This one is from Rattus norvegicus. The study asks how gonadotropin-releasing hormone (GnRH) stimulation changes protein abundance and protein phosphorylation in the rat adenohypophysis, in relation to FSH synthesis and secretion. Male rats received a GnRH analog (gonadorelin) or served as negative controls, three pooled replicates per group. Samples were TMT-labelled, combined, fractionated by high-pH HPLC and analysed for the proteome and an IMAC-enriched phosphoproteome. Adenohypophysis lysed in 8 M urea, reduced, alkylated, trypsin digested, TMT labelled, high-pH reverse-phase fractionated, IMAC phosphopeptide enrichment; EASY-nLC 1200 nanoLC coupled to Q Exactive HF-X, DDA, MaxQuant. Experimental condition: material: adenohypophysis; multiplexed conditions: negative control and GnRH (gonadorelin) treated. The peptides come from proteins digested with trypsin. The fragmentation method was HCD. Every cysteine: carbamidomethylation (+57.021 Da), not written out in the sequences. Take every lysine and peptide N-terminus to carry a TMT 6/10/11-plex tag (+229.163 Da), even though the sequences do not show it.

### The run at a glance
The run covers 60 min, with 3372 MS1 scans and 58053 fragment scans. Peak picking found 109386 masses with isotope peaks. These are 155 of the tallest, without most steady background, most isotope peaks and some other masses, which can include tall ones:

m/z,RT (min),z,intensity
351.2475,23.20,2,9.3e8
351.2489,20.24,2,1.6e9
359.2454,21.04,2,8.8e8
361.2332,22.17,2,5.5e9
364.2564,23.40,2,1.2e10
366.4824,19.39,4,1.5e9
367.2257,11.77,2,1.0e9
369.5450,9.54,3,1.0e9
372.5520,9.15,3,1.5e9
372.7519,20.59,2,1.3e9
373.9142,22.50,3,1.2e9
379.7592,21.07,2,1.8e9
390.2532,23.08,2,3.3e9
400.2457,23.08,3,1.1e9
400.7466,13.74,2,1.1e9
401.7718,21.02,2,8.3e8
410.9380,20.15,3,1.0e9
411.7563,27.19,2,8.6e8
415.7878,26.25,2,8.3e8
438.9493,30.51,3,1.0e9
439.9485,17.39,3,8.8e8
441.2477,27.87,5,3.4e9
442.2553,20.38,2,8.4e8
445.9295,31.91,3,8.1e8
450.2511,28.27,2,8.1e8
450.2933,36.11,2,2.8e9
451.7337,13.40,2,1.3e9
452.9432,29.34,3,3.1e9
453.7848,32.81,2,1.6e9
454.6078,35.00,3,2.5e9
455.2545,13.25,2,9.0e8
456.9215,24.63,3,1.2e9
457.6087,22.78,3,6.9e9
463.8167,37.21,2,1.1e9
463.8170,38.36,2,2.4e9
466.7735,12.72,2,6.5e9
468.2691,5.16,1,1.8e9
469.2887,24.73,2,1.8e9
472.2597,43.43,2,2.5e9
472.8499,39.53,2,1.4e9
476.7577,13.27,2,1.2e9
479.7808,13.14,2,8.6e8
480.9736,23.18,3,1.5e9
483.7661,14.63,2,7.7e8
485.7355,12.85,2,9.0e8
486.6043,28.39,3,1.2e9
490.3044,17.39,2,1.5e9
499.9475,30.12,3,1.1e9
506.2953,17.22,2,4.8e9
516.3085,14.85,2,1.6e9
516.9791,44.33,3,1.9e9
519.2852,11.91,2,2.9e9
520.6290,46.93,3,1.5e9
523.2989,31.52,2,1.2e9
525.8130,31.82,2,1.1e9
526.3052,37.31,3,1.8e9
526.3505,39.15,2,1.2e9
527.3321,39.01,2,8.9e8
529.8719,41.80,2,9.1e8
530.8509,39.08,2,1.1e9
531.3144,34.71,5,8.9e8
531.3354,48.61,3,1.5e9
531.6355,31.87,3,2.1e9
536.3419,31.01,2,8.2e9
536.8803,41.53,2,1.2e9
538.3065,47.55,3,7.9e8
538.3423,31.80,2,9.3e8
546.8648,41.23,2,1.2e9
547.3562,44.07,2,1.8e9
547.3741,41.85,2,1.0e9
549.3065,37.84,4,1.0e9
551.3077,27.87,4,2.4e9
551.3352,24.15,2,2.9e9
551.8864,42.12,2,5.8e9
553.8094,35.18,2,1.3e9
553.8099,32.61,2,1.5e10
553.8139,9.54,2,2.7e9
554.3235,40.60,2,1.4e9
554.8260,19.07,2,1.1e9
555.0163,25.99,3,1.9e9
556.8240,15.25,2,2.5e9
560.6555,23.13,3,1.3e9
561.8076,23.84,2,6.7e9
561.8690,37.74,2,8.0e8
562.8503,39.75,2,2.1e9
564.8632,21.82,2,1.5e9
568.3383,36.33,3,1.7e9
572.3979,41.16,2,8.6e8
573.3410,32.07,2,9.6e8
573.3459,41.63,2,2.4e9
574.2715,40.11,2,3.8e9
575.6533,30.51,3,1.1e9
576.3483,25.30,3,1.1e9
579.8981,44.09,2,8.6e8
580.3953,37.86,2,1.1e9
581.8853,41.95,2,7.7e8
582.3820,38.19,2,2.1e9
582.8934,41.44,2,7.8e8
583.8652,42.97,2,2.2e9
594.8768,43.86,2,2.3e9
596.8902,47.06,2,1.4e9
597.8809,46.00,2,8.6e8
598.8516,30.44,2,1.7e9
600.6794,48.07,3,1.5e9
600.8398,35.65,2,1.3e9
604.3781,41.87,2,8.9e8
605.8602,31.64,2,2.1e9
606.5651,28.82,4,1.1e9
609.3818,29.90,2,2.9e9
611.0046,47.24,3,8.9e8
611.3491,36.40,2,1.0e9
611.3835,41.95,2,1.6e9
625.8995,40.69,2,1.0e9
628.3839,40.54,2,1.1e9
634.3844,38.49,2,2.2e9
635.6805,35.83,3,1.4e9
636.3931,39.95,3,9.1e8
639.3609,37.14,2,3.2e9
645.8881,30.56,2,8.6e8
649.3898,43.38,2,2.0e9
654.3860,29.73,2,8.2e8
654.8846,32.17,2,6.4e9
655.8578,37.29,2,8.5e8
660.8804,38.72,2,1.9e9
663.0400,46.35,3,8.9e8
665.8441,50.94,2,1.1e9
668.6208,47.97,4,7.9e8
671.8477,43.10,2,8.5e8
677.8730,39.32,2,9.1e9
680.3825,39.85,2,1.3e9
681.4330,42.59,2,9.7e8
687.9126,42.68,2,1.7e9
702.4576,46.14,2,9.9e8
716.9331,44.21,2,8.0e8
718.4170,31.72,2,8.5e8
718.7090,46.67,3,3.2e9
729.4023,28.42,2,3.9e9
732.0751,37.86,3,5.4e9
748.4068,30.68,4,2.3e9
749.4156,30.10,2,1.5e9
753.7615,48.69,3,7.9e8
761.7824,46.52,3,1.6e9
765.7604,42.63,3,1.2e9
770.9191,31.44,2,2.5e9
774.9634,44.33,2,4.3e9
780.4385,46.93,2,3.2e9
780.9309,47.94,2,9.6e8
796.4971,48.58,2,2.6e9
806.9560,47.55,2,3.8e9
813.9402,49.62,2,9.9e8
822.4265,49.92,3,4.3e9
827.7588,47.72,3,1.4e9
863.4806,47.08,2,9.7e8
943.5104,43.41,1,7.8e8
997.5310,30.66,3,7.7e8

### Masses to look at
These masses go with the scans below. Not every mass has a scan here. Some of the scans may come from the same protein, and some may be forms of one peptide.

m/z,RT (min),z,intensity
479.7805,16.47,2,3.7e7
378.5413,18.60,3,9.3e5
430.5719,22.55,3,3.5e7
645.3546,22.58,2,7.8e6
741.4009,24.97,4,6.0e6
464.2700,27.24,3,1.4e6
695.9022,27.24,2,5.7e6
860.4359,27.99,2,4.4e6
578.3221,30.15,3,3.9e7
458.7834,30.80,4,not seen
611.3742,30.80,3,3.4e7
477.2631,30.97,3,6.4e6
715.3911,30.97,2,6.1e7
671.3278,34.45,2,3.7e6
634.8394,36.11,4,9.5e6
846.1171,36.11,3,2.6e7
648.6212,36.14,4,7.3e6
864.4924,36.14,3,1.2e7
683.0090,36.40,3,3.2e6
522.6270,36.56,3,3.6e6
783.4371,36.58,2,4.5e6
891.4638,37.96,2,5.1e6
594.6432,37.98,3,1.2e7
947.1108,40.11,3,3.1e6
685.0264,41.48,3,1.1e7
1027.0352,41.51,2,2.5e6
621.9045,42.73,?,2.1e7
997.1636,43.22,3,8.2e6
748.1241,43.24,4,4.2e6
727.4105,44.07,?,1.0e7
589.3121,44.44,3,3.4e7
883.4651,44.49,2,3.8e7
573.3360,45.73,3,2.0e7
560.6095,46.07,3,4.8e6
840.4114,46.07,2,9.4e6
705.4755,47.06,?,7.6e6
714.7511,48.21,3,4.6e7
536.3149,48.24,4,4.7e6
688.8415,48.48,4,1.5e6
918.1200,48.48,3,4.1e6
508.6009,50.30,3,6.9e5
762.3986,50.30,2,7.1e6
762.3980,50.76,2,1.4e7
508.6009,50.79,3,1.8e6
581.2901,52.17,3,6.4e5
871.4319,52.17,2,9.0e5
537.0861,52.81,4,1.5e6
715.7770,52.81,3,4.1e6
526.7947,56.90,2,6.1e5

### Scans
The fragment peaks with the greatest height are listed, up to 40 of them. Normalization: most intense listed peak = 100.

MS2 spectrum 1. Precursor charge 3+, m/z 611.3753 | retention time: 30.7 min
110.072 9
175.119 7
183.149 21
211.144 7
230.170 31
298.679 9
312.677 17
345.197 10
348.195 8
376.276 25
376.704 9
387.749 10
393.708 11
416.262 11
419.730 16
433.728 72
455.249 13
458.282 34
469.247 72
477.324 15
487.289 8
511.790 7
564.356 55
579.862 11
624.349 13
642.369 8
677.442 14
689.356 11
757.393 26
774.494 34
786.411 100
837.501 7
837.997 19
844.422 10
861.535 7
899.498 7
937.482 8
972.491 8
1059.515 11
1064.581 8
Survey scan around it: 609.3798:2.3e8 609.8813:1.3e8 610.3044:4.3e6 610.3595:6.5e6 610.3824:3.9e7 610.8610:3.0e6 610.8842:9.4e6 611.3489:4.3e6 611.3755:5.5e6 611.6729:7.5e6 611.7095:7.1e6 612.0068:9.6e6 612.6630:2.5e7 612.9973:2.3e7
Peak annotations:
| m/z | ion |
|---|---|
| 230.170 | tag ion |
| 376.276 | y1 |
| 579.862 | y6-NH3^2 |
| 899.498 | b6 |
First choice: VQAELEEAKK 60%
Source protein: Lamin B2 (Lmnb2, D3ZLC1), if the peptide is right
Further peaks fit a co-eluting peptide: DIPSDSQSPISTK [z=3] - b2 458.282, y2 477.324, y3 564.356, b4 642.369, y4 677.442, b5 757.393, y5 774.494, b6 844.422, b8 1059.515

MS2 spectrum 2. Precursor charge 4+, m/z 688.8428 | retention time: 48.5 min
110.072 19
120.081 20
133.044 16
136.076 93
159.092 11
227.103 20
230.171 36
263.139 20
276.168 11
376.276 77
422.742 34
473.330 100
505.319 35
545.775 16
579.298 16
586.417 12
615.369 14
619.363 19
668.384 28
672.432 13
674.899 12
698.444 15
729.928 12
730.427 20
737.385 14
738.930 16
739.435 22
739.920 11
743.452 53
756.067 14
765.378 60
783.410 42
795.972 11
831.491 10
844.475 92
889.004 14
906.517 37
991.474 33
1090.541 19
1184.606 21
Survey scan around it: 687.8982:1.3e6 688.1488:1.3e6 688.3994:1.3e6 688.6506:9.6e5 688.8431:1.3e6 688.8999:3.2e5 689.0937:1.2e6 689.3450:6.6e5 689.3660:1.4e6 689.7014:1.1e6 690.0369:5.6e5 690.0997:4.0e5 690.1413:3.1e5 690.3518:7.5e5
Peak annotations:
| m/z | ion |
|---|---|
| 133.044 | imm(C(cam)) |
| 136.076 | imm(Y) |
| 159.092 | imm(W) |
| 230.171 | tag ion |
| 422.742 | y5^2 |
| 579.298 | b3 |
| 619.363 | y3 |
| 737.385 | a4 |
| 765.378 | b4 |
| 844.475 | y5 |
| 991.474 | b6 |
| 1090.541 | b7 |
First choice: YEGWPEVVEMEGCIPQKQD 90%
Source protein: Protein FAM3C (Fam3c, Q810F4)
Further peaks fit a co-eluting peptide: DLLTAYYDVDYEK [z=3] - y1 376.276, y2 505.319, y3 668.384, b5 743.452, y4 783.410, b6 906.517, b8 1184.606

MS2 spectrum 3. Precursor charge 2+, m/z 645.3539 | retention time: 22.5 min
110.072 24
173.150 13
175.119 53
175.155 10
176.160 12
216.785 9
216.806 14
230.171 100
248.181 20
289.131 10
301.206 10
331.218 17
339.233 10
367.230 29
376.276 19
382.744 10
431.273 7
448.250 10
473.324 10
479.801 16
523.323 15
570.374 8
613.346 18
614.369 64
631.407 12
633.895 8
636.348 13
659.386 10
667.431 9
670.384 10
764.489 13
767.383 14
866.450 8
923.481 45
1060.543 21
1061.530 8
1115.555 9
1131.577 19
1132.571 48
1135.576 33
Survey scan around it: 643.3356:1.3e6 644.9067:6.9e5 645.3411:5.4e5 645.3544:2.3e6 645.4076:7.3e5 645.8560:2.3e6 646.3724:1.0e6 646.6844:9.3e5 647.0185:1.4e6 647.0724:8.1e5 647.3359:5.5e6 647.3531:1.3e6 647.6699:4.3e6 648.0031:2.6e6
Peak annotations:
| m/z | ion |
|---|---|
| 110.072 | imm(H) |
| 175.119 | y1 |
| 230.171 | tag ion |
| 289.131 | y2-NH3 |
| 339.233 | a1 |
| 367.230 | b1 |
| 448.250 | b7-H2O^2 |
| 523.323 | b3 |
| 636.348 | parent-H2O^2 |
| 670.384 | b4 |
| 767.383 | y7 |
| 866.450 | y8 |
| 923.481 | y9 |
First choice: HGVFVGSAMR 99%
Source protein: Phosphoenolpyruvate carboxykinase [GTP], mitochondrial (Pck2, F1LQJ7)

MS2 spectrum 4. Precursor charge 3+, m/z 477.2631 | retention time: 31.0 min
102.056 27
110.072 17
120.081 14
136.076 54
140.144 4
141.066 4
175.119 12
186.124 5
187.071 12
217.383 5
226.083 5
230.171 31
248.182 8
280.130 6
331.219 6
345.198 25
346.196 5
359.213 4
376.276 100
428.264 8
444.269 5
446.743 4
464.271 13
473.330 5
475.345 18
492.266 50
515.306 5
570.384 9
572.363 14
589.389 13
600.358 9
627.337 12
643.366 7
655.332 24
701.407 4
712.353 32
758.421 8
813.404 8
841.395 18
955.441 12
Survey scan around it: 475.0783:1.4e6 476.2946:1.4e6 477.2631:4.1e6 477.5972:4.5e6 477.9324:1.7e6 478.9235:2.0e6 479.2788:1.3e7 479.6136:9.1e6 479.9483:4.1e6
Peak annotations:
| m/z | ion |
|---|---|
| 102.056 | imm(E) |
| 120.081 | imm(F) |
| 136.076 | imm(Y) |
| 187.071 | int GE |
| 230.171 | tag ion |
| 345.198 | b1 |
| 376.276 | y1 |
| 464.271 | a2 |
| 475.345 | y2 |
| 492.266 | b2 |
| 572.363 | y3-NH3 |
| 589.389 | y3 |
| 627.337 | a3 |
| 655.332 | b3 |
| 701.407 | y4-NH3 |
| 712.353 | b4 |
| 758.421 | y5-NH3 |
| 813.404 | a5 |
| 841.395 | b5 |
| 955.441 | b6 |
First choice: DFYGENVK 99%
Source protein: Aldehyde dehydrogenase family 3 member A2 (Aldh3a2, P30839)

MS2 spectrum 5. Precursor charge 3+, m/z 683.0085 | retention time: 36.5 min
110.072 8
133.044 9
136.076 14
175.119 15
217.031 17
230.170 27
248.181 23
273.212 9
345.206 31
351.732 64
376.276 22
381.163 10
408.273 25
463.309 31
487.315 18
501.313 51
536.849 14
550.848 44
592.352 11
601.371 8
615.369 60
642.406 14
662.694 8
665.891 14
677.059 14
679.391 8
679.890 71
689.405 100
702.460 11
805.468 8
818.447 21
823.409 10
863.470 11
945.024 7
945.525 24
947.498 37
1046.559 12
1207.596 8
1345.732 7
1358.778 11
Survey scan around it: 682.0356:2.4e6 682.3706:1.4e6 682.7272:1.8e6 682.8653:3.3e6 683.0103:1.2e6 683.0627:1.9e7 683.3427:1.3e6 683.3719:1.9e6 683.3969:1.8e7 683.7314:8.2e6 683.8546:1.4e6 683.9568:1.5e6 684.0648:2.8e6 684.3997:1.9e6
Peak annotations:
| m/z | ion |
|---|---|
| 133.044 | imm(C(cam)) |
| 136.076 | imm(Y) |
| 175.119 | y1 |
| 230.170 | tag ion |
| 642.406 | b4 |
| 805.468 | b5 |
| 823.409 | y7 |
| 947.498 | b6-H2O |
First choice: VIEAYCTSASFQQGTR 90%
Source protein: Rho guanine nucleotide exchange factor 6 (Arhgef6, Q5XXR3)
Further peaks fit a co-eluting peptide: KDIWVEEPESK [z=3] - y1 376.276, y2 463.309, y3 592.352, y4 689.405, b2 702.460, y5 818.447, y7 1046.559, b7 1358.778

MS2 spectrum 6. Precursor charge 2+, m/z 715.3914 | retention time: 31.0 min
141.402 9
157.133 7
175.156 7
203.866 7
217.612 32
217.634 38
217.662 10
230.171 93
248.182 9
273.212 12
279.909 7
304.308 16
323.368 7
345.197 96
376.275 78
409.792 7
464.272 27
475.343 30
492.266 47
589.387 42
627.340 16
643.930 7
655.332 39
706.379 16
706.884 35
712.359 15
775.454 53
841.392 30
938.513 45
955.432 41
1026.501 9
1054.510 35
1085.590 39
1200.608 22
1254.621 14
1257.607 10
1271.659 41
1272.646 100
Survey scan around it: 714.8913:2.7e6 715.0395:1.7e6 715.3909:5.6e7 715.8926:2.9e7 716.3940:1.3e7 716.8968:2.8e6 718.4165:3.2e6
Same neutral mass as scan 4, at another charge and at about the same time. Shared peaks include scan 4's b2, b3, b4, b5, b6, y1, y2 and y3.
Peak annotations:
| m/z | ion |
|---|---|
| 230.171 | tag ion |
| 345.197 | b1 |
| 376.275 | y1 |
| 464.272 | a2 |
| 475.343 | y2 |
| 492.266 | b2 |
| 589.387 | y3 |
| 627.340 | a3 |
| 655.332 | b3 |
| 706.379 | parent-H2O^2 |
| 706.884 | parent-NH3^2 |
| 712.359 | b4 |
| 775.454 | y5 |
| 841.392 | b5 |
| 938.513 | y6 |
| 955.432 | b6 |
| 1054.510 | b7 |
| 1085.590 | y7 |
First choice: DFYGENVK 99%
Source protein: Aldehyde dehydrogenase family 3 member A2 (Aldh3a2, P30839)

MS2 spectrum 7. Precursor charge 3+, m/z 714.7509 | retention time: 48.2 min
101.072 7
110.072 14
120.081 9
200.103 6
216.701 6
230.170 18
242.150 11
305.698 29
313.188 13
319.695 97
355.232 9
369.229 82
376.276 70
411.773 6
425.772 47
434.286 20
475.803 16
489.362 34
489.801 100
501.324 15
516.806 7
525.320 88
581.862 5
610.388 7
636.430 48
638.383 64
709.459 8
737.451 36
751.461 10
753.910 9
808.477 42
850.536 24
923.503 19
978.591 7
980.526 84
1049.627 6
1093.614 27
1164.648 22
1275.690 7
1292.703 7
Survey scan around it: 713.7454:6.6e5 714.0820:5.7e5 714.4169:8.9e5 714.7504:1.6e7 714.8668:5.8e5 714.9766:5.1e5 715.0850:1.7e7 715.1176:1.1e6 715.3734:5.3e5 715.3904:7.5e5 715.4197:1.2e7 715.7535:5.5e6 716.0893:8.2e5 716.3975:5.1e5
Peak annotations:
| m/z | ion |
|---|---|
| 101.072 | imm(Q) |
| 110.072 | imm(H) |
| 120.081 | imm(F) |
| 200.103 | int QA |
| 230.170 | tag ion |
| 242.150 | int LQ |
| 313.188 | int LQA |
| 319.695 | b4^2 |
| 369.229 | b5^2 |
| 376.276 | y1 |
| 425.772 | b6^2 |
| 489.362 | y2 |
| 489.801 | b7^2 |
| 501.324 | b3 |
| 516.806 | b8-NH3^2 |
| 525.320 | b8^2 |
| 581.862 | b9^2 |
| 610.388 | a4 |
| 636.430 | y3 |
| 638.383 | b4 |
| 709.459 | a5 |
| 737.451 | b5 |
| 751.461 | y4 |
| 753.910 | b13^2 |
| 808.477 | y5 |
| 850.536 | b6 |
| 923.503 | y6 |
| 978.591 | b7 |
| 980.526 | y7 |
| 1049.627 | b8 |
| 1093.614 | y8 |
| 1164.648 | y9 |
| 1275.690 | y10-NH3 |
| 1292.703 | y10 |
First choice: LGTHVLQALGDGDFIK 99%
Source protein: Phosphoenolpyruvate carboxykinase [GTP], mitochondrial (Pck2, F1LQJ7)

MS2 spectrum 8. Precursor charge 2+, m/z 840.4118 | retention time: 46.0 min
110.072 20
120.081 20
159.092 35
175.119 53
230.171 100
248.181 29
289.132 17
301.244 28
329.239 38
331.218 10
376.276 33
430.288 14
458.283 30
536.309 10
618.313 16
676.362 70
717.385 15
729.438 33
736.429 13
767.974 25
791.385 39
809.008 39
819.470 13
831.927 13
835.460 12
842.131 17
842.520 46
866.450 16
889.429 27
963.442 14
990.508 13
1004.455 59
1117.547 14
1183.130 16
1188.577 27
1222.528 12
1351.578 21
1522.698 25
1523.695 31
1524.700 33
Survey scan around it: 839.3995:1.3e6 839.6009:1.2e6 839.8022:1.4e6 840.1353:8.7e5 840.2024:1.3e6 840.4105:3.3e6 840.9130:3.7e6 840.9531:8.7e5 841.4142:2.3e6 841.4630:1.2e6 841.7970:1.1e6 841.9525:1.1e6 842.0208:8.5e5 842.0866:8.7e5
Peak annotations:
| m/z | ion |
|---|---|
| 159.092 | imm(W) |
| 175.119 | y1 |
| 230.171 | tag ion |
| 289.132 | y2-NH3 |
| 301.244 | a1 |
| 329.239 | b1 |
| 430.288 | a2 |
| 458.283 | b2 |
| 618.313 | b3 |
| 676.362 | y5 |
| 717.385 | b4 |
| 791.385 | y6 |
| 889.429 | b6 |
| 963.442 | y8 |
| 1004.455 | b7 |
| 1117.547 | b8 |
| 1188.577 | b9 |
| 1222.528 | y10 |
| 1351.578 | y11 |
First choice: VECVGDDIAWMR 99%
Source protein: Phosphoenolpyruvate carboxykinase [GTP], mitochondrial (Pck2, F1LQJ7)

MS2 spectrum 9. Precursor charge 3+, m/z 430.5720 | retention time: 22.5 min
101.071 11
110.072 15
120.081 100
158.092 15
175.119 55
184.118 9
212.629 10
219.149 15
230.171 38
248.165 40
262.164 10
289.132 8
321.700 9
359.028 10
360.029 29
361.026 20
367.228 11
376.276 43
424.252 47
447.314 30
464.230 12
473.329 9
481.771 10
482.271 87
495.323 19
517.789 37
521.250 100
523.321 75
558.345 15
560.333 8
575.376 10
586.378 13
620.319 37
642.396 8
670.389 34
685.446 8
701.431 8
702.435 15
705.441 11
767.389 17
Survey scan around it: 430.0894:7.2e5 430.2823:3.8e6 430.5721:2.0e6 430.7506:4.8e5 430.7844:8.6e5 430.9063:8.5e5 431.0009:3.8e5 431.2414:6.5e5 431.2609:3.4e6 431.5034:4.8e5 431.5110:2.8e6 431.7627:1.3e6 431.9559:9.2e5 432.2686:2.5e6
Same neutral mass as scan 3, at another charge and at about the same time. Recurring here: scan 3's b1, b3, b4, y1 and y7.
Peak annotations:
| m/z | ion |
|---|---|
| 110.072 | imm(H) |
| 120.081 | imm(F) |
| 158.092 | y1-NH3 |
| 175.119 | y1 |
| 184.118 | b1^2 |
| 212.629 | b2^2 |
| 230.171 | tag ion |
| 262.164 | b3^2 |
| 289.132 | y2-NH3 |
| 367.228 | b1 |
| 424.252 | b2 |
| 464.230 | y4 |
| 495.323 | a3 |
| 521.250 | y5 |
| 523.321 | b3 |
| 620.319 | y6 |
| 642.396 | a4 |
| 670.389 | b4 |
| 767.389 | y7 |
First choice: HGVFVGSAMR 99%
Source protein: Phosphoenolpyruvate carboxykinase [GTP], mitochondrial (Pck2, F1LQJ7)

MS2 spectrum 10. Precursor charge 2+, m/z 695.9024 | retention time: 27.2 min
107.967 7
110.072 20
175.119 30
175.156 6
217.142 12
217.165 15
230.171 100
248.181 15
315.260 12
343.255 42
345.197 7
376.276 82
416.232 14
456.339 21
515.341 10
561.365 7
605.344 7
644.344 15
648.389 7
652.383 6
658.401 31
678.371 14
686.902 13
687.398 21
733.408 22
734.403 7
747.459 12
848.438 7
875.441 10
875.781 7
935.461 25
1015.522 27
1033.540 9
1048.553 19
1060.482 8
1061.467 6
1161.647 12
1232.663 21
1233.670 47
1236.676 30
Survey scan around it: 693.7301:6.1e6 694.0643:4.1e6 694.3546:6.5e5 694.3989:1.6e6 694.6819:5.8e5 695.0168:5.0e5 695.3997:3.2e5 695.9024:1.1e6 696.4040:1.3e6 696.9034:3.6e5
Peak annotations:
| m/z | ion |
|---|---|
| 230.171 | tag ion |
| 315.260 | a1 |
| 343.255 | b1 |
| 376.276 | y1 |
| 456.339 | b2 |
| 605.344 | y3 |
| 658.401 | b4 |
| 686.902 | parent-H2O^2 |
| 687.398 | parent-NH3^2 |
| 733.408 | y4 |
| 848.438 | y5 |
| 935.461 | y6 |
| 1015.522 | b7 |
| 1048.553 | y7 |
First choice: LISDQNDK 99%
Source protein: Lamin B2 (Lmnb2, D3ZLC1)

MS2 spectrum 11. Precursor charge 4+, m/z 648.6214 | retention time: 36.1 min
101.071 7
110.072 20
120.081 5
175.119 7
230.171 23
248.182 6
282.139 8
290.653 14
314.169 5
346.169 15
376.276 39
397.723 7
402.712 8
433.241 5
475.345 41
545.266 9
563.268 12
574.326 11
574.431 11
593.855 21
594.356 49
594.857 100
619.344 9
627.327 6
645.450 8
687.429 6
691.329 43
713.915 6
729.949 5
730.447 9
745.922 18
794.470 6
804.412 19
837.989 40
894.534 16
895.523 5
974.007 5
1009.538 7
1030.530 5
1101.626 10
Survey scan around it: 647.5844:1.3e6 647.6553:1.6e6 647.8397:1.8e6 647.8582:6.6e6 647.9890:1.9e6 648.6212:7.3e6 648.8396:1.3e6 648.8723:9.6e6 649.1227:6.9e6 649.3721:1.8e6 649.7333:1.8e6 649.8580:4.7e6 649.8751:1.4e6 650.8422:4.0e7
Peak annotations:
| m/z | ion |
|---|---|
| 101.071 | imm(Q) |
| 230.171 | tag ion |
| 376.276 | y1 |
| 475.345 | y2 |
| 545.266 | b3-H2O |
| 563.268 | b3 |
| 627.327 | b4-CH4SO |
| 645.450 | y4 |
| 687.429 | int ISEK |
| 691.329 | b4 |
| 729.949 | y9^2 |
| 730.447 | y9^2+i |
| 745.922 | b9^2 |
| 794.470 | y10^2 |
| 804.412 | b5 |
| 837.989 | y11^2 |
| 894.534 | y12^2 |
| 974.007 | b13^2 |
| 1009.538 | b14^2 |
| 1101.626 | y8 |
First choice: EGM[+15.9949]QLISEKPETEAVVK 99%
Source protein: Spectrin beta chain (Sptbn1, A6JQC5)

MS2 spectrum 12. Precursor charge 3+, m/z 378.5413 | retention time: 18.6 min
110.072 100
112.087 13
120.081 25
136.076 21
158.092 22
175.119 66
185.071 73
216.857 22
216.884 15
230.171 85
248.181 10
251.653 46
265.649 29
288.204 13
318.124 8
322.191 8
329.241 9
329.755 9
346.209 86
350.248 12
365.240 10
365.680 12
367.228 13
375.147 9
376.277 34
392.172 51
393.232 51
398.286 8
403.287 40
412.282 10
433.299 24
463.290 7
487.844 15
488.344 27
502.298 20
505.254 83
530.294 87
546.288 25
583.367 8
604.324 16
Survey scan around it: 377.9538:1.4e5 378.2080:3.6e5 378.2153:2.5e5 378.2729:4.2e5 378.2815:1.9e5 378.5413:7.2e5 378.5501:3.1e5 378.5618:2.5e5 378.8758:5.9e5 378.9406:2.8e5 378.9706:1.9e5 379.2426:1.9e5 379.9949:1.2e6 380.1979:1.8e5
Peak annotations:
| m/z | ion |
|---|---|
| 110.072 | imm(H) |
| 112.087 | imm(R-NH3) |
| 136.076 | imm(Y) |
| 158.092 | y1-NH3 |
| 175.119 | y1 |
| 230.171 | tag ion |
| 265.649 | b2^2 |
| 318.124 | y2-NH3 |
| 365.240 | a1 |
| 375.147 | y3-NH3 |
| 392.172 | y3 |
| 393.232 | b1 |
| 502.298 | a2 |
| 505.254 | y4 |
| 530.294 | b2 |
| 604.324 | y5 |
First choice: YHVLGCR 99%
Source protein: Stabilin 1 (Stab1, D3ZWH1)

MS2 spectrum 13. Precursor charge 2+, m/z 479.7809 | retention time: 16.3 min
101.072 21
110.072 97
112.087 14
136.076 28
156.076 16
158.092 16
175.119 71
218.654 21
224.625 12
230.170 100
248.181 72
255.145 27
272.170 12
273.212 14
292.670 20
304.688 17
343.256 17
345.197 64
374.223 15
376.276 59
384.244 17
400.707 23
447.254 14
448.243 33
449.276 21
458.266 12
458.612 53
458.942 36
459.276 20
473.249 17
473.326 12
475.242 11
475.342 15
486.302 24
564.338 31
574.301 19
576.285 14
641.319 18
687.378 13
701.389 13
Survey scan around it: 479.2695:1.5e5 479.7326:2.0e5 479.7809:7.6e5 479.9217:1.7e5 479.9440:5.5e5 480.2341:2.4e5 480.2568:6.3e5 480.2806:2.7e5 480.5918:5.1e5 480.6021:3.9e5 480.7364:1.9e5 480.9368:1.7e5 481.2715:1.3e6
Peak annotations:
| m/z | ion |
|---|---|
| 112.087 | imm(R-NH3) |
| 158.092 | y1-NH3 |
| 175.119 | y1 |
| 230.170 | tag ion |
| 255.145 | y2-NH3 |
| 272.170 | y2 |
| 273.212 | a1 |
| 473.249 | b3 |
| 486.302 | y4 |
| 574.301 | b4 |
| 641.319 | y6-NH3 |
| 687.378 | b5 |
First choice: AGDTIPR 98%
Source protein: Long-chain fatty acid transport protein 1 (Slc27a1, P97849)

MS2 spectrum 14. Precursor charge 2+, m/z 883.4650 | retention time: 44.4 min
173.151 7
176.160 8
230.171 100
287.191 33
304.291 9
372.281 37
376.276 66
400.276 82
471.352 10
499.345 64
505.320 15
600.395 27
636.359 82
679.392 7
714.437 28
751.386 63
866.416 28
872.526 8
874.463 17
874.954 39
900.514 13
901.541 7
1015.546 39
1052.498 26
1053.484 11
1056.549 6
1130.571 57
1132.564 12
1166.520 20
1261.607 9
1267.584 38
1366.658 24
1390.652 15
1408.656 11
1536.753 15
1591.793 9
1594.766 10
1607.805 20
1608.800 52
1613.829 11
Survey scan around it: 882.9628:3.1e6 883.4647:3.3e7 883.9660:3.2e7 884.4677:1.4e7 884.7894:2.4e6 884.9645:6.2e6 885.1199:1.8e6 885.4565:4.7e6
Peak annotations:
| m/z | ion |
|---|---|
| 230.171 | tag ion |
| 287.191 | b1 |
| 372.281 | a2 |
| 376.276 | y1 |
| 400.276 | b2 |
| 471.352 | a3 |
| 499.345 | b3 |
| 505.320 | y2 |
| 600.395 | b4 |
| 636.359 | y3 |
| 714.437 | b5 |
| 751.386 | y4 |
| 866.416 | y5 |
| 872.526 | a6 |
| 874.463 | parent-H2O^2 |
| 874.954 | parent-NH3^2 |
| 900.514 | b6 |
| 1015.546 | b7 |
| 1052.498 | y6 |
| 1130.571 | b8 |
| 1166.520 | y7 |
| 1261.607 | b9 |
| 1267.584 | y8 |
| 1366.658 | y9 |
| 1390.652 | b10 |
First choice: GIVTNWDDMEK 99%
Source protein: Actin, cytoplasmic 2 (Actg1, P63259) (or a close relative)

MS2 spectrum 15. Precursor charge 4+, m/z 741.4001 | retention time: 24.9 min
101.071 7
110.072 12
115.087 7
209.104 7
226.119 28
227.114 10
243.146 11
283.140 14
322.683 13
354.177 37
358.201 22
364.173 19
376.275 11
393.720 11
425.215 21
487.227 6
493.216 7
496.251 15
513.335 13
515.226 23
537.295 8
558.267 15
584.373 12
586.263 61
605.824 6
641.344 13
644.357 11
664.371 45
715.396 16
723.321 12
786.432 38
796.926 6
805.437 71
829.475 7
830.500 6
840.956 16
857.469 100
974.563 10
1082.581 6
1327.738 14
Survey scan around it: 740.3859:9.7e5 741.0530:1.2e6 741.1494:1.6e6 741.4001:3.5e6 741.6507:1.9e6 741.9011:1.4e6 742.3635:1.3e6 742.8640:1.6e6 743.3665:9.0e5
Peak annotations:
| m/z | ion |
|---|---|
| 101.071 | imm(Q) |
| 110.072 | imm(H) |
| 209.104 | int AH |
| 226.119 | int PQ |
| 283.140 | int PGQ |
| 354.177 | int PQQ |
| 376.275 | y1 |
| 425.215 | int APQQ |
| 496.251 | int PQQAA |
| 513.335 | y2 |
| 537.295 | y13^3 |
| 584.373 | y3 |
| 644.357 | b4 |
| 664.371 | y10^2 |
| 715.396 | b5 |
| 786.432 | b6 |
| 796.926 | y13-NH3^2 |
| 805.437 | y13^2 |
| 829.475 | a7 |
| 840.956 | y14^2 |
| 857.469 | b7 |
| 974.563 | y7 |
| 1082.581 | b9 |
| 1327.738 | y10 |
First choice: ASQQAAAPQQAAPGQPQQGSFVAHK with an M+1 precursor 99%
Source protein: Zinc finger CCCH domain-containing protein 18 (Zc3h18, Q6TQE1)

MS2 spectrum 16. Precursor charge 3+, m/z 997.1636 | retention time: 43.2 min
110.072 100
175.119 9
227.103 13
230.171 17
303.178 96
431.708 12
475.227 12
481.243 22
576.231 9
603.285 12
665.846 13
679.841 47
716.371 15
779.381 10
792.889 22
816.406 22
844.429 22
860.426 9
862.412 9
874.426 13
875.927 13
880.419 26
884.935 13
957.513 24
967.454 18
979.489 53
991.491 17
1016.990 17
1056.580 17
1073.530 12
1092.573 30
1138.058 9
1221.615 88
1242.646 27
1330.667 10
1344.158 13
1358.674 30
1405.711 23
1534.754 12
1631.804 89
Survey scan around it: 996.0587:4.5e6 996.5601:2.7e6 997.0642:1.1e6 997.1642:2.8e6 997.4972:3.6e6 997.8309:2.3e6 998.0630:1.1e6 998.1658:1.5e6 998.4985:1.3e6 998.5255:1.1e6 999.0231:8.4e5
Peak annotations:
| m/z | ion |
|---|---|
| 110.072 | imm(H) |
| 175.119 | y1 |
| 227.103 | int PE |
| 230.171 | tag ion |
| 303.178 | y2 |
| 475.227 | y4 |
| 576.231 | int PEYGE |
| 603.285 | y5 |
| 679.841 | b10^2 |
| 716.371 | y6 |
| 792.889 | b12^2 |
| 816.406 | y14^2 |
| 844.429 | y7 |
| 862.412 | b6-H2O |
| 874.426 | b13^2 |
| 875.927 | y15-H2O^2 |
| 880.419 | b6 |
| 884.935 | y15^2 |
| 957.513 | y8 |
| 967.454 | b15^2 |
| 979.489 | b7 |
| 991.491 | parent-NH3^3 |
| 1016.990 | b16^2 |
| 1056.580 | y9 |
| 1073.530 | b17^2 |
| 1092.573 | b8 |
| 1221.615 | b9 |
| 1242.646 | y11 |
| 1344.158 | b22^2 |
| 1358.674 | b10 |
| 1405.711 | y12 |
| 1534.754 | y13 |
| 1631.804 | y14 |
First choice: FACNGTVIEHPEYGEVIQLQGDQR 99%
Source protein: Eukaryotic translation initiation factor 1 (Eif1, A0ABK0KVZ2)

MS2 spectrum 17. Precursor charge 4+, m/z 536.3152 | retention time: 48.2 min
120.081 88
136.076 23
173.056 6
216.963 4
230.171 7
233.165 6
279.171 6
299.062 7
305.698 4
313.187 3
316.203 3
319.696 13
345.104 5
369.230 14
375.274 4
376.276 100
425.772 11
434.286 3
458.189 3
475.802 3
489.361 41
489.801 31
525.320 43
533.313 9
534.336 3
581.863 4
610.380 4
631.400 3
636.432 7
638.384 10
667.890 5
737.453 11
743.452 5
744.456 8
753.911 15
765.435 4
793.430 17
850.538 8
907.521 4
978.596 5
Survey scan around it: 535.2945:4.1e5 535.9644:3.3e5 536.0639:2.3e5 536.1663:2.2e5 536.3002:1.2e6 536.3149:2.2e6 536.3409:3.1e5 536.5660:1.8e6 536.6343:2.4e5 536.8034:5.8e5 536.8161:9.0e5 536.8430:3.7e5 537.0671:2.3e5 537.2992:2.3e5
The same neutral mass as scan 7, in a different charge state and at about the same time. The peaks in common include scan 7's b7, b7^2, b8^2, b9^2, b13^2, y1, y2 and y3.
Peak annotations:
| m/z | ion |
|---|---|
| 120.081 | imm(F) |
| 173.056 | int GD |
| 230.171 | tag ion |
| 313.187 | int LQA |
| 319.696 | b4^2 |
| 345.104 | int GDGD |
| 369.230 | b5^2 |
| 376.276 | y1 |
| 425.772 | b6^2 |
| 489.361 | y2 |
| 489.801 | b7^2 |
| 525.320 | b8^2 |
| 581.863 | b9^2 |
| 636.432 | y3 |
| 638.384 | b4 |
| 667.890 | b11^2 |
| 737.453 | b5 |
| 753.911 | b13^2 |
| 850.538 | b6 |
| 978.596 | b7 |
First choice: LGTHVLQALGDGDFIK 99%
Source protein: Phosphoenolpyruvate carboxykinase [GTP], mitochondrial (Pck2, F1LQJ7)

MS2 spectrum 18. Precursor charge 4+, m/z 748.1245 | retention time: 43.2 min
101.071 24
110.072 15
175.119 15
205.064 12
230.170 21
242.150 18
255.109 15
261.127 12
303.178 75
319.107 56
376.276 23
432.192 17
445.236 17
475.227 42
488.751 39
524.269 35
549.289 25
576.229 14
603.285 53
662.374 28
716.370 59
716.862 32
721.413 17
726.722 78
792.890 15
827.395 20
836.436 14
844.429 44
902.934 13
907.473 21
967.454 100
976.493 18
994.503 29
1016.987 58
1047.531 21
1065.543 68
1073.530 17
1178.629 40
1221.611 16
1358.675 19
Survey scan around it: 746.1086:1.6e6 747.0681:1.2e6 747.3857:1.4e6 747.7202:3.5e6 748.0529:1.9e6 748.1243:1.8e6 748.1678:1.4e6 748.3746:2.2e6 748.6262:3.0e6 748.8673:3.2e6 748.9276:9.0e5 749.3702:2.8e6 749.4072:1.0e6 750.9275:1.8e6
The same neutral mass as scan 16, in a different charge state and at about the same time. Recurring here: that scan's b16^2, b17^2, y1, y2, y4, y5, y6 and y7.
Peak annotations:
| m/z | ion |
|---|---|
| 101.071 | imm(Q) |
| 110.072 | imm(H) |
| 175.119 | y1 |
| 230.170 | tag ion |
| 242.150 | int IQ |
| 303.178 | y2 |
| 475.227 | y4 |
| 576.229 | int PEYGE |
| 603.285 | y5 |
| 716.370 | y6 |
| 792.890 | b12^2 |
| 827.395 | y7-NH3 |
| 844.429 | y7 |
| 902.934 | b14^2 |
| 967.454 | b15^2 |
| 1016.987 | b16^2 |
| 1073.530 | b17^2 |
| 1221.611 | b9 |
| 1358.675 | b10 |
First choice: FACNGTVIEHPEYGEVIQLQGDQR 99%
Source protein: Eukaryotic translation initiation factor 1 (Eif1, A0ABK0KVZ2)

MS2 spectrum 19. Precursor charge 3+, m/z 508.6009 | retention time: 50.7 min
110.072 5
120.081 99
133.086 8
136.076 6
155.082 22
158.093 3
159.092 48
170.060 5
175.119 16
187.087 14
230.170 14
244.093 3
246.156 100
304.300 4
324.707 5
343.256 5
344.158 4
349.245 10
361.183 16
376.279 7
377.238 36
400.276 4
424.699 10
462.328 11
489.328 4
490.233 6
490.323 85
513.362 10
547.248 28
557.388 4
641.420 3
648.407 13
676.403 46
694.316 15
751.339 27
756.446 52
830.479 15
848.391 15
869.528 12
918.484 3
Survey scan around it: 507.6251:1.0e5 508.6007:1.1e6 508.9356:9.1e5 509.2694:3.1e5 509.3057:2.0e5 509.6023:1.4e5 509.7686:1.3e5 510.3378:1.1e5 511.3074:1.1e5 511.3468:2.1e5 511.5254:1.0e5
Peak annotations:
| m/z | ion |
|---|---|
| 120.081 | imm(F) |
| 155.082 | int PG |
| 158.093 | y1-NH3 |
| 159.092 | imm(W) |
| 175.119 | y1 |
| 230.170 | tag ion |
| 246.156 | y2 |
| 344.158 | y3-NH3 |
| 349.245 | a1 |
| 361.183 | y3 |
| 377.238 | b1 |
| 424.699 | y8^2 |
| 462.328 | a2 |
| 490.323 | b2 |
| 547.248 | y5 |
| 648.407 | a3 |
| 676.403 | b3 |
| 694.316 | y6 |
| 751.339 | y7 |
| 830.479 | b5 |
| 848.391 | y8 |
First choice: FLWPGFGEN[+0.9840]AR 99%
Source protein: Phosphoenolpyruvate carboxykinase [GTP], mitochondrial (Pck2, F1LQJ7)

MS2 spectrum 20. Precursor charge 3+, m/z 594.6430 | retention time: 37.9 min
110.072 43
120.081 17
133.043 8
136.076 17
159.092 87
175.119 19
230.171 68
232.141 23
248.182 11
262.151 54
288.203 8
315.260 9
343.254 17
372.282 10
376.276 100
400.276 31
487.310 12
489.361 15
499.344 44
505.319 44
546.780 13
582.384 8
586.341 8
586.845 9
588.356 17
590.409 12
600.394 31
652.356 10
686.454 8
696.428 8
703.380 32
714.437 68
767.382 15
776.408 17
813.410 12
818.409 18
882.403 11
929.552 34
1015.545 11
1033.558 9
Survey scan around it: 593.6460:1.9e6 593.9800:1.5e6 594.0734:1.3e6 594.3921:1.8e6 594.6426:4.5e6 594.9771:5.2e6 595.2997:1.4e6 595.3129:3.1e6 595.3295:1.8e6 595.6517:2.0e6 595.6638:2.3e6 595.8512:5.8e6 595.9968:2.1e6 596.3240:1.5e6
Relative to scan 14, the neutral mass is about 15.99 Da heavier. The peaks in common include scan 14's b2, b3, b4, b5, b7, y1 and y2. Shifted by that mass: that scan's y3 to 652.356, y4 to 767.382, y5 to 882.403.
Peak annotations:
| m/z | ion |
|---|---|
| 159.092 | imm(W) |
| 230.171 | tag ion |
| 372.282 | a2 |
| 376.276 | y1 |
| 400.276 | b2 |
| 487.310 | y2-H2O |
| 499.344 | b3 |
| 505.319 | y2 |
| 582.384 | b4-H2O |
| 588.356 | y3-CH4SO |
| 600.394 | b4 |
| 652.356 | y3 |
| 696.428 | b5-H2O |
| 703.380 | y4-CH4SO |
| 714.437 | b5 |
| 767.382 | y4 |
| 818.409 | y5-CH4SO |
| 882.403 | y5 |
| 1015.545 | b7 |
First choice: GIVTNWDDM[+15.9949]EK 98%
Source protein: Actin, cytoplasmic 2 (Actg1, P63259) (or a close relative)

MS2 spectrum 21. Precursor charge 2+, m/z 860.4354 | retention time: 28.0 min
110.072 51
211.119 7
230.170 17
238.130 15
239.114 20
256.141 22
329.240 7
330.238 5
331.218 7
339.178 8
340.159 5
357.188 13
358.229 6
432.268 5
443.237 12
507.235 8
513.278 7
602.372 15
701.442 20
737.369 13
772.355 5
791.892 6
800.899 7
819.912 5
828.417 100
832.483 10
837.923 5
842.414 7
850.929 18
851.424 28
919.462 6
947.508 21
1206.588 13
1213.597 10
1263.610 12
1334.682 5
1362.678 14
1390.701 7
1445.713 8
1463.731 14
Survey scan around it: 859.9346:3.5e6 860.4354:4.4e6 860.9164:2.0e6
Peak annotations:
| m/z | ion |
|---|---|
| 110.072 | imm(H) |
| 230.170 | tag ion |
| 239.114 | y2-H2O |
| 331.218 | b1 |
| 340.159 | y3-H2O |
| 432.268 | b2 |
| 602.372 | b4 |
| 701.442 | b5 |
| 791.892 | b14-H2O^2 |
| 800.899 | b14^2 |
| 832.483 | b6 |
| 851.424 | parent-H2O^2 |
| 947.508 | b7 |
| 1206.588 | b10 |
| 1263.610 | b11 |
| 1334.682 | a12 |
| 1362.678 | b12 |
| 1445.713 | b13-H2O |
| 1463.731 | b13 |
First choice: TTGIVMDSGDGVTHT 90%
Source protein: Actin, cytoplasmic 2 (Actg1, P63259) (or a close relative)

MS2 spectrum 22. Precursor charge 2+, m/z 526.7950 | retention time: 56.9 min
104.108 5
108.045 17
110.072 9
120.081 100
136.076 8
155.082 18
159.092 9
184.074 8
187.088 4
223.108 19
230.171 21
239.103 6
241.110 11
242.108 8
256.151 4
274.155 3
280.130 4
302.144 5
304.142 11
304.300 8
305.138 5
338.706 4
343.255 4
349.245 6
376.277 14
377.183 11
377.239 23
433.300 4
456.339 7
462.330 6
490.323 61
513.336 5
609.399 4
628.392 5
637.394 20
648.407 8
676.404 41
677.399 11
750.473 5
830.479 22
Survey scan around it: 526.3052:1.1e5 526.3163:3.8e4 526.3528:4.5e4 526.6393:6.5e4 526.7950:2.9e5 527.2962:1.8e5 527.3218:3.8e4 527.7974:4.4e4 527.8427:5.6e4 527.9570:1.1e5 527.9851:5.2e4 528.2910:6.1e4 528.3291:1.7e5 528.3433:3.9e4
Compared with scan 19, the neutral mass is about 471.21 Da lighter. Shared peaks include that scan's b1, b2, b3 and b5. Shifted by that mass: scan 19's y6 to 223.108 (y2 here), y7 to 280.130 (y3 here), y8 to 377.183 (y4 here).
Peak annotations:
| m/z | ion |
|---|---|
| 120.081 | imm(F) |
| 155.082 | int PG |
| 159.092 | imm(W) |
| 223.108 | y2 |
| 230.171 | tag ion |
| 280.130 | y3 |
| 349.245 | a1 |
| 377.183 | y4 |
| 377.239 | b1 |
| 462.330 | a2 |
| 490.323 | b2 |
| 648.407 | a3 |
| 676.404 | b3 |
| 830.479 | b5 |
First choice: FLWPGFG 98%
Source protein: Phosphoenolpyruvate carboxykinase [GTP], mitochondrial (Pck2, F1LQJ7)

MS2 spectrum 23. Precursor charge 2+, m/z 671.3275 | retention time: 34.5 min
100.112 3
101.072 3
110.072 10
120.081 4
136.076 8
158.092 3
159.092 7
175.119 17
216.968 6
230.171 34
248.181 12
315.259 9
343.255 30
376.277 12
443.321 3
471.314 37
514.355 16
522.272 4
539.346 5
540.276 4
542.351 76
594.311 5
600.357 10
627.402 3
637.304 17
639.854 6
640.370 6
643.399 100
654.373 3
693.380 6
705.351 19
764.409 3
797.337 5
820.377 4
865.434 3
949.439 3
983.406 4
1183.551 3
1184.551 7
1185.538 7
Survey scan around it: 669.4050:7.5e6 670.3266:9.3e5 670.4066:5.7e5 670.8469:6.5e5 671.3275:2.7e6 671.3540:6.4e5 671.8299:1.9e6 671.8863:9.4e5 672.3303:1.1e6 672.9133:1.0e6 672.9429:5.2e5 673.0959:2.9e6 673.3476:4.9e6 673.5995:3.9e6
Peak annotations:
| m/z | ion |
|---|---|
| 136.076 | imm(Y) |
| 158.092 | y1-NH3 |
| 159.092 | imm(W) |
| 175.119 | y1 |
| 230.171 | tag ion |
| 522.272 | b2 |
| 637.304 | b3 |
| 705.351 | y5 |
| 797.337 | b4 |
| 820.377 | y6 |
| 983.406 | b5 |
First choice: YEN[+0.9840]CWLAR 99%
Source protein: Phosphoenolpyruvate carboxykinase [GTP], mitochondrial (Pck2, F1LQJ7)

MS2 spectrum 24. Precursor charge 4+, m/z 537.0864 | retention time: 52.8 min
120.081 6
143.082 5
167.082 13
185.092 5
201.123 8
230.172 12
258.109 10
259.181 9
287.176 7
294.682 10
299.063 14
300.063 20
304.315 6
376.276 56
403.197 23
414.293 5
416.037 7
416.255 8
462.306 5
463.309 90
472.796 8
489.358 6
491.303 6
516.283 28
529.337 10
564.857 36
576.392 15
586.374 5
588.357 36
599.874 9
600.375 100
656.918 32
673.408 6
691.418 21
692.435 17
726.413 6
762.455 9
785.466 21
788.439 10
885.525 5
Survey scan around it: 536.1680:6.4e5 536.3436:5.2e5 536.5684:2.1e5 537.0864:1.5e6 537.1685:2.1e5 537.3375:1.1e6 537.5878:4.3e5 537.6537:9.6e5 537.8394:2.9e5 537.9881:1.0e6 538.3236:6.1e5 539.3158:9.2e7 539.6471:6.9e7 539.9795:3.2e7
Peak annotations:
| m/z | ion |
|---|---|
| 143.082 | int AA |
| 201.123 | int LS |
| 230.172 | tag ion |
| 258.109 | int AAD |
| 376.276 | y1 |
| 416.255 | b3^2 |
| 463.309 | y2 |
| 472.796 | b4^2 |
| 529.337 | b5^2 |
| 564.857 | b6^2 |
| 576.392 | y3 |
| 586.374 | int KDI |
| 600.375 | b7^2 |
| 656.918 | b8^2 |
| 673.408 | y4-H2O |
| 691.418 | y4 |
| 692.435 | b9^2 |
| 762.455 | y5 |
| 785.466 | b11^2 |
| 885.525 | b13^2 |
First choice: EKDILAAIAADLSK 99%
Source protein: Aldehyde dehydrogenase family 3 member A2 (Aldh3a2, P30839)

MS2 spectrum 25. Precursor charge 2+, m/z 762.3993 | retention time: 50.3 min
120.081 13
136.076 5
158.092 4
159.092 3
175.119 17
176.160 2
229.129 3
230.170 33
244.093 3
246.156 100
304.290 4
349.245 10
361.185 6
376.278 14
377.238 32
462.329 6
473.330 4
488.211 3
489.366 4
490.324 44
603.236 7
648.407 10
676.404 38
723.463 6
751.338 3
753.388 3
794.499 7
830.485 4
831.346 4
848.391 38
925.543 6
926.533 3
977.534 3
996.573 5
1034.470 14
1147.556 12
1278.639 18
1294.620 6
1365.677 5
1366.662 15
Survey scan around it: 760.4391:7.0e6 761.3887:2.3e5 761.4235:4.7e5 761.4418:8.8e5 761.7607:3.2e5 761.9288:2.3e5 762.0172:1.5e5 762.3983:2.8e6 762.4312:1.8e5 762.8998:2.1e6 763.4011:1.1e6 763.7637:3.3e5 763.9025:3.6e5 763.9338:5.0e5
Same neutral mass as scan 19, at another charge and at about the same time. Shared peaks include that scan's b2, b3, b5, y1, y2, y3, y7 and y8.
Peak annotations:
| m/z | ion |
|---|---|
| 120.081 | imm(F) |
| 158.092 | y1-NH3 |
| 159.092 | imm(W) |
| 175.119 | y1 |
| 229.129 | y2-NH3 |
| 230.170 | tag ion |
| 246.156 | y2 |
| 349.245 | a1 |
| 361.185 | y3 |
| 377.238 | b1 |
| 462.329 | a2 |
| 490.324 | b2 |
| 648.407 | a3 |
| 676.404 | b3 |
| 751.338 | y7 |
| 753.388 | parent-H2O^2 |
| 830.485 | b5 |
| 848.391 | y8 |
| 1034.470 | y9 |
| 1147.556 | y10 |
| 1278.639 | b9 |
First choice: FLWPGFGEN[+0.9840]AR 99%
Source protein: Phosphoenolpyruvate carboxykinase [GTP], mitochondrial (Pck2, F1LQJ7)

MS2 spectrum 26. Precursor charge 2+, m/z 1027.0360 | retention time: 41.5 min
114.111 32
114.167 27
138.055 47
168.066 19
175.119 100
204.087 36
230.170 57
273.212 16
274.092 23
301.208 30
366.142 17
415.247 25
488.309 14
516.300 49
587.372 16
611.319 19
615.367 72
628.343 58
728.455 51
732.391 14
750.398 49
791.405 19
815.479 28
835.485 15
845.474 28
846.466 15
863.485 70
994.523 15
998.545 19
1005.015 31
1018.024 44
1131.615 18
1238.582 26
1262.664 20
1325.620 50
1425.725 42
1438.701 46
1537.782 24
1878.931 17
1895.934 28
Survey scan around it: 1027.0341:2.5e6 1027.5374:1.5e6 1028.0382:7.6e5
Peak annotations:
| m/z | ion |
|---|---|
| 175.119 | y1 |
| 230.170 | tag ion |
| 273.212 | a1 |
| 301.208 | b1 |
| 415.247 | b2 |
| 488.309 | a3 |
| 516.300 | b3 |
| 587.372 | a4 |
| 611.319 | y6-NH3 |
| 615.367 | b4 |
| 628.343 | y6 |
| 728.455 | b5 |
| 791.405 | y7 |
| 815.479 | b6 |
| 1018.024 | parent-H2O^2 |
| 1131.615 | b10 |
| 1238.582 | y12 |
| 1262.664 | b11 |
| 1325.620 | y13 |
| 1425.725 | b12 |
| 1438.701 | y14 |
| 1537.782 | y15 |
| 1878.931 | b17 |
First choice: ANTVLSGGTTMYPGIADR 99%
Source protein: Actin, cytoplasmic 2 (Actg1, P63259) (or a close relative)

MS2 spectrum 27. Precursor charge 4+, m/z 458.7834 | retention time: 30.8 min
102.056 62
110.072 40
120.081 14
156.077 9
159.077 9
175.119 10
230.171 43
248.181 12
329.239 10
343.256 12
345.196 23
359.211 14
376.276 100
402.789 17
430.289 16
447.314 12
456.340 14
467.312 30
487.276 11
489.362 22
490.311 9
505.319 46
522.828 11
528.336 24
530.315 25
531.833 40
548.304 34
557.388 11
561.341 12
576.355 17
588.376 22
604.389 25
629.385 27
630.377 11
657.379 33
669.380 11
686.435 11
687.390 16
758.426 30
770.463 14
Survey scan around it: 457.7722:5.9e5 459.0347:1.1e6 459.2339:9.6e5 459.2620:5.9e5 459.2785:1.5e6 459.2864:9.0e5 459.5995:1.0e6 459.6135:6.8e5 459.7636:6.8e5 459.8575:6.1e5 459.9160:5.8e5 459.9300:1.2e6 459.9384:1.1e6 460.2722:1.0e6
Peak annotations:
| m/z | ion |
|---|---|
| 102.056 | imm(E) |
| 230.171 | tag ion |
| 329.239 | b1 |
| 376.276 | y1 |
| 402.789 | y3^2 |
| 467.312 | y4^2 |
| 522.828 | y5-H2O^2 |
| 528.336 | b3 |
| 531.833 | y5^2 |
| 588.376 | y6^2 |
| 629.385 | a4 |
| 657.379 | b4 |
| 687.390 | int EEAK |
| 770.463 | b5 |
First choice: VQAELEEAKK 98%
Source protein: Lamin B2 (Lmnb2, D3ZLC1)

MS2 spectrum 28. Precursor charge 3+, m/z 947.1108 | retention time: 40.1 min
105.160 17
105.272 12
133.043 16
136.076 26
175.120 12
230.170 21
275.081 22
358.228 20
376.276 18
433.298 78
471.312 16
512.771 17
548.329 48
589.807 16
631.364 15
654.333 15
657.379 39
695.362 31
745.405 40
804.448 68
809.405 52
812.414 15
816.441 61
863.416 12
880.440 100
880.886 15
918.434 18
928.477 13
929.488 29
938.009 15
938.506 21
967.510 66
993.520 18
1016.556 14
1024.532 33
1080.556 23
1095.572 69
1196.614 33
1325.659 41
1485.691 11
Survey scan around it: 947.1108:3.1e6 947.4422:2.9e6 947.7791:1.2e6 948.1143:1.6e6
Peak annotations:
| m/z | ion |
|---|---|
| 133.043 | imm(C(cam)) |
| 136.076 | imm(Y) |
| 230.170 | tag ion |
| 275.081 | int CN |
| 358.228 | b1 |
| 376.276 | y1 |
| 433.298 | y2 |
| 471.312 | b2 |
| 548.329 | y3 |
| 631.364 | y4-CH4SO |
| 657.379 | b4 |
| 695.362 | y4 |
| 745.405 | y5-CH4SO |
| 804.448 | b5 |
| 809.405 | y5 |
| 816.441 | y6-CH4SO |
| 863.416 | y6-NH3 |
| 880.440 | y6 |
| 967.510 | b6 |
| 993.520 | y7 |
| 1016.556 | y8-CH4SO |
| 1024.532 | b7 |
| 1080.556 | y8 |
| 1095.572 | b8 |
| 1196.614 | b9 |
| 1325.659 | b10 |
| 1485.691 | b11 |
First choice: QIGEFYGATECNCSIANM[+15.9949]DGK 99%
Source protein: Long-chain fatty acid transport protein 1 (Slc27a1, P97849)

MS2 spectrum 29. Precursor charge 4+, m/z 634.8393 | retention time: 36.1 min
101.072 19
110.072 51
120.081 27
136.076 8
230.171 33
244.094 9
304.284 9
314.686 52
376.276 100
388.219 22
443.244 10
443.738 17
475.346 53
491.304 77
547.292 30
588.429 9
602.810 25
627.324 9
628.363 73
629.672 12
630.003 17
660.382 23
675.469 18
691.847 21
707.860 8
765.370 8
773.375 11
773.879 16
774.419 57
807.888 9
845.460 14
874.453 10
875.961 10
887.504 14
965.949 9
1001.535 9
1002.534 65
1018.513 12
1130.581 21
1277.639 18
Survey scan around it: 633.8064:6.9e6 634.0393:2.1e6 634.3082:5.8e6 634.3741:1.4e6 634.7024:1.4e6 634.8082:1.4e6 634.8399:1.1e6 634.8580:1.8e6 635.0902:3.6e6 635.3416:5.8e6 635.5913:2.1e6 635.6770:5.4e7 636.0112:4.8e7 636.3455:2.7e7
Peak annotations:
| m/z | ion |
|---|---|
| 101.072 | imm(Q) |
| 110.072 | imm(H) |
| 136.076 | imm(Y) |
| 230.171 | tag ion |
| 376.276 | y1 |
| 475.346 | y2 |
| 588.429 | y3 |
| 627.324 | b10^2 |
| 675.469 | y4 |
| 691.847 | b11^2 |
| 773.375 | b12^2 |
| 773.879 | b12^2+i |
| 807.888 | b13-H2O^2 |
| 845.460 | b6 |
| 965.949 | b16-H2O^2 |
| 1001.535 | b8 |
First choice: IVSSNDVGHDEYSTQSLVK 99%
Source protein: Spectrin beta chain (Sptbn1, A6JQC5)
Further peaks fit a co-eluting peptide: TSELNLDQFHDK [z=3] - y2 491.304, b3 547.292, y3 628.363, b4 660.382, b5 774.419, b6 887.504, b7 1002.534, y6 1018.513

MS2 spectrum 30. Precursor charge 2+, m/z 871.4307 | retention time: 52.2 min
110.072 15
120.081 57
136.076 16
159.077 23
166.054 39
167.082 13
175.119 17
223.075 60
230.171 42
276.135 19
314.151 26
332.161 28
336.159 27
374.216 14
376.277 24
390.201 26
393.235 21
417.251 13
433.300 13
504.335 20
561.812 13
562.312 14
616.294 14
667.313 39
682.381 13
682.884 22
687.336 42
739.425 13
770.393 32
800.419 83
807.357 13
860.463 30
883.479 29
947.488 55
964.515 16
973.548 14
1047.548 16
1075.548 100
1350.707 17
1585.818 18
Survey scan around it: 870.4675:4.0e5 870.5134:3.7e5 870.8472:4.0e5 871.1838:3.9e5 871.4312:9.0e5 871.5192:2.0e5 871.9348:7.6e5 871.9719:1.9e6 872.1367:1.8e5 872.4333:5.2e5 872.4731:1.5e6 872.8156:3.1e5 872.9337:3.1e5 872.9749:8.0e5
Peak annotations:
| m/z | ion |
|---|---|
| 120.081 | imm(F) |
| 159.077 | y2-CH4SO |
| 166.054 | y1 |
| 223.075 | y2 |
| 230.171 | tag ion |
| 276.135 | int FQ |
| 314.151 | int PSF-H2O |
| 332.161 | int PSF |
| 336.159 | y3 |
| 390.201 | b1 |
| 616.294 | b3 |
| 667.313 | y6 |
| 687.336 | b4 |
| 800.419 | b5 |
| 947.488 | b6 |
| 1047.548 | a7 |
| 1075.548 | b7 |
First choice: CPEALFQPSFLGM[+15.9949] 99%
Source protein: Actin, cytoplasmic 2 (Actg1, P63259) (or a close relative)

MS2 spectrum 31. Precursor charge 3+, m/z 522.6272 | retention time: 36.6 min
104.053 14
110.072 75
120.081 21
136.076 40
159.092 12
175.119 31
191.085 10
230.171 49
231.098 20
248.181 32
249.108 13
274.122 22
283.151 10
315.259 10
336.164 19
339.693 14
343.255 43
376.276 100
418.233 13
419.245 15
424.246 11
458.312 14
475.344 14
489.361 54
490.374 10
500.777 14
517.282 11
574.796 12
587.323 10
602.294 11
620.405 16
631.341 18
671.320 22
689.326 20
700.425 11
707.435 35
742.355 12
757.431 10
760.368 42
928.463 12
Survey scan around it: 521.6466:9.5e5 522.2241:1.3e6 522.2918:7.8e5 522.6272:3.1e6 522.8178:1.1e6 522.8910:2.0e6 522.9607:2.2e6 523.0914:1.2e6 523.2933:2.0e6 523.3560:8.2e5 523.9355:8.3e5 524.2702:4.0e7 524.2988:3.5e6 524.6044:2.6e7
Peak annotations:
| m/z | ion |
|---|---|
| 104.053 | imm(M) |
| 230.171 | tag ion |
| 376.276 | y1 |
| 489.361 | y2 |
| 602.294 | b3 |
| 620.405 | y3 |
| 671.320 | b4-H2O |
| 689.326 | b4 |
| 707.435 | y4 |
| 742.355 | b5-H2O |
| 760.368 | b5 |
| 928.463 | b7-H2O |
First choice: DEQSAVSMLK 99%
Source protein: Spectrin beta chain (Sptbn1, A6JQC5)

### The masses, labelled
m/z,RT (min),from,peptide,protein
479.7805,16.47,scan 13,AGDTIPR,Slc27a1
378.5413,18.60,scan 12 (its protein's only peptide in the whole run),YHVLGCR,Stab1 (rests on one peptide)
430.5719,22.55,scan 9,HGVFVGSAMR,Pck2
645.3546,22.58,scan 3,HGVFVGSAMR,Pck2
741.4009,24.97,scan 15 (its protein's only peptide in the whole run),ASQQAAAPQQAAPGQPQQGSFVAHK with an M+1 precursor,Zc3h18 (rests on one peptide)
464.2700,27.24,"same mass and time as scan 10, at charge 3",LISDQNDK,Lmnb2
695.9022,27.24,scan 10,LISDQNDK,Lmnb2
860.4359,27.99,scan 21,TTGIVMDSGDGVTHT,Actg1 (or a close relative)
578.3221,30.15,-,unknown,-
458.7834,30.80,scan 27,VQAELEEAKK,Lmnb2
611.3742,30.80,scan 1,VQAELEEAKK (uncertain),"Lmnb2, if the peptide is right"
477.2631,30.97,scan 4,DFYGENVK,Aldh3a2
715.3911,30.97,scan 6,DFYGENVK,Aldh3a2
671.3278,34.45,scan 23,YEN[+0.9840]CWLAR,Pck2
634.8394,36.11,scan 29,IVSSNDVGHDEYSTQSLVK,Sptbn1
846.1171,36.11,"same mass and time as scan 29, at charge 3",IVSSNDVGHDEYSTQSLVK,Sptbn1
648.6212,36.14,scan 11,EGM[+15.9949]QLISEKPETEAVVK,Sptbn1
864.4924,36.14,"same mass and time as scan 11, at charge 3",EGM[+15.9949]QLISEKPETEAVVK,Sptbn1
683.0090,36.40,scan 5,VIEAYCTSASFQQGTR,Arhgef6
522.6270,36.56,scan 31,DEQSAVSMLK,Sptbn1
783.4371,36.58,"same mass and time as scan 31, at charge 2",DEQSAVSMLK,Sptbn1
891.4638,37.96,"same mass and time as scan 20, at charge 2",GIVTNWDDM[+15.9949]EK,Actg1 (or a close relative)
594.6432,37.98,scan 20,GIVTNWDDM[+15.9949]EK,Actg1 (or a close relative)
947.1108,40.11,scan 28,QIGEFYGATECNCSIANM[+15.9949]DGK,Slc27a1
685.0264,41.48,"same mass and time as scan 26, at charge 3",ANTVLSGGTTMYPGIADR,Actg1 (or a close relative)
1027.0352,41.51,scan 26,ANTVLSGGTTMYPGIADR,Actg1 (or a close relative)
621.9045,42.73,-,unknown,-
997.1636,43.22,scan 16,FACNGTVIEHPEYGEVIQLQGDQR,Eif1
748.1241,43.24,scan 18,FACNGTVIEHPEYGEVIQLQGDQR,Eif1
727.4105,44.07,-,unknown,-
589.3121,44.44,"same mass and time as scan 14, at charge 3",GIVTNWDDMEK,Actg1 (or a close relative)
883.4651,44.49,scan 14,GIVTNWDDMEK,Actg1 (or a close relative)
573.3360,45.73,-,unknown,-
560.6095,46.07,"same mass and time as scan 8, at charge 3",VECVGDDIAWMR,Pck2
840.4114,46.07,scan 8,VECVGDDIAWMR,Pck2
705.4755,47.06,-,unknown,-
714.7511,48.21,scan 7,LGTHVLQALGDGDFIK,Pck2
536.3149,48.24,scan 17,LGTHVLQALGDGDFIK,Pck2
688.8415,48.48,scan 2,YEGWPEVVEMEGCIPQKQD,Fam3c
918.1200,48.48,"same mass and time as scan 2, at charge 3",YEGWPEVVEMEGCIPQKQD,Fam3c
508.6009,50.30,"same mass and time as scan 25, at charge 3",FLWPGFGEN[+0.9840]AR,Pck2
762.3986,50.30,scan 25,FLWPGFGEN[+0.9840]AR,Pck2
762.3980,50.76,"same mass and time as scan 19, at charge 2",FLWPGFGEN[+0.9840]AR,Pck2
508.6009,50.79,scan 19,FLWPGFGEN[+0.9840]AR,Pck2
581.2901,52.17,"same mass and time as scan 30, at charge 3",CPEALFQPSFLGM[+15.9949],Actg1 (or a close relative)
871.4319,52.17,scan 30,CPEALFQPSFLGM[+15.9949],Actg1 (or a close relative)
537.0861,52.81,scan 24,EKDILAAIAADLSK,Aldh3a2
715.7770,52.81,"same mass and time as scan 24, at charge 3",EKDILAAIAADLSK,Aldh3a2
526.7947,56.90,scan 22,FLWPGFG,Pck2

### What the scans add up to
- Scans 3, 7, 8, 9, 17, 19, 22, 23 and 25: 6 peptides of Phosphoenolpyruvate carboxykinase [GTP], mitochondrial (Pck2, F1LQJ7). These scans cover residues 116-123, 221-236, 350-361, 497-506 and 570-580 of its 667 residues.
- Scans 4, 6 and 24: 2 peptides of Aldehyde dehydrogenase family 3 member A2 (Aldh3a2, P30839). These scans cover residues 38-51 and 267-274 of its 484 residues.
- Scans 10 and 27: 2 peptides of Lamin B2 (Lmnb2, D3ZLC1). These scans cover residues 120-129 and 287-294 of its 640 residues. Scan 1 may belong here too.
- Scans 11, 29 and 31: 3 peptides of Spectrin beta chain (Sptbn1, A6JQC5). These scans cover residues 766-784, 1336-1352 and 1623-1632 of its 2363 residues.
- Scans 13 and 28: 2 peptides of Long-chain fatty acid transport protein 1 (Slc27a1, P97849). These scans cover residues 74-80 and 382-402 of its 646 residues.
- Scans 14, 20, 21, 26 and 30: 4 peptides of Actin, cytoplasmic 2 (Actg1, P63259). These scans cover residues 74-84, 148-162, 257-269 and 295-312 of its 375 residues. Each could also come from a close relative.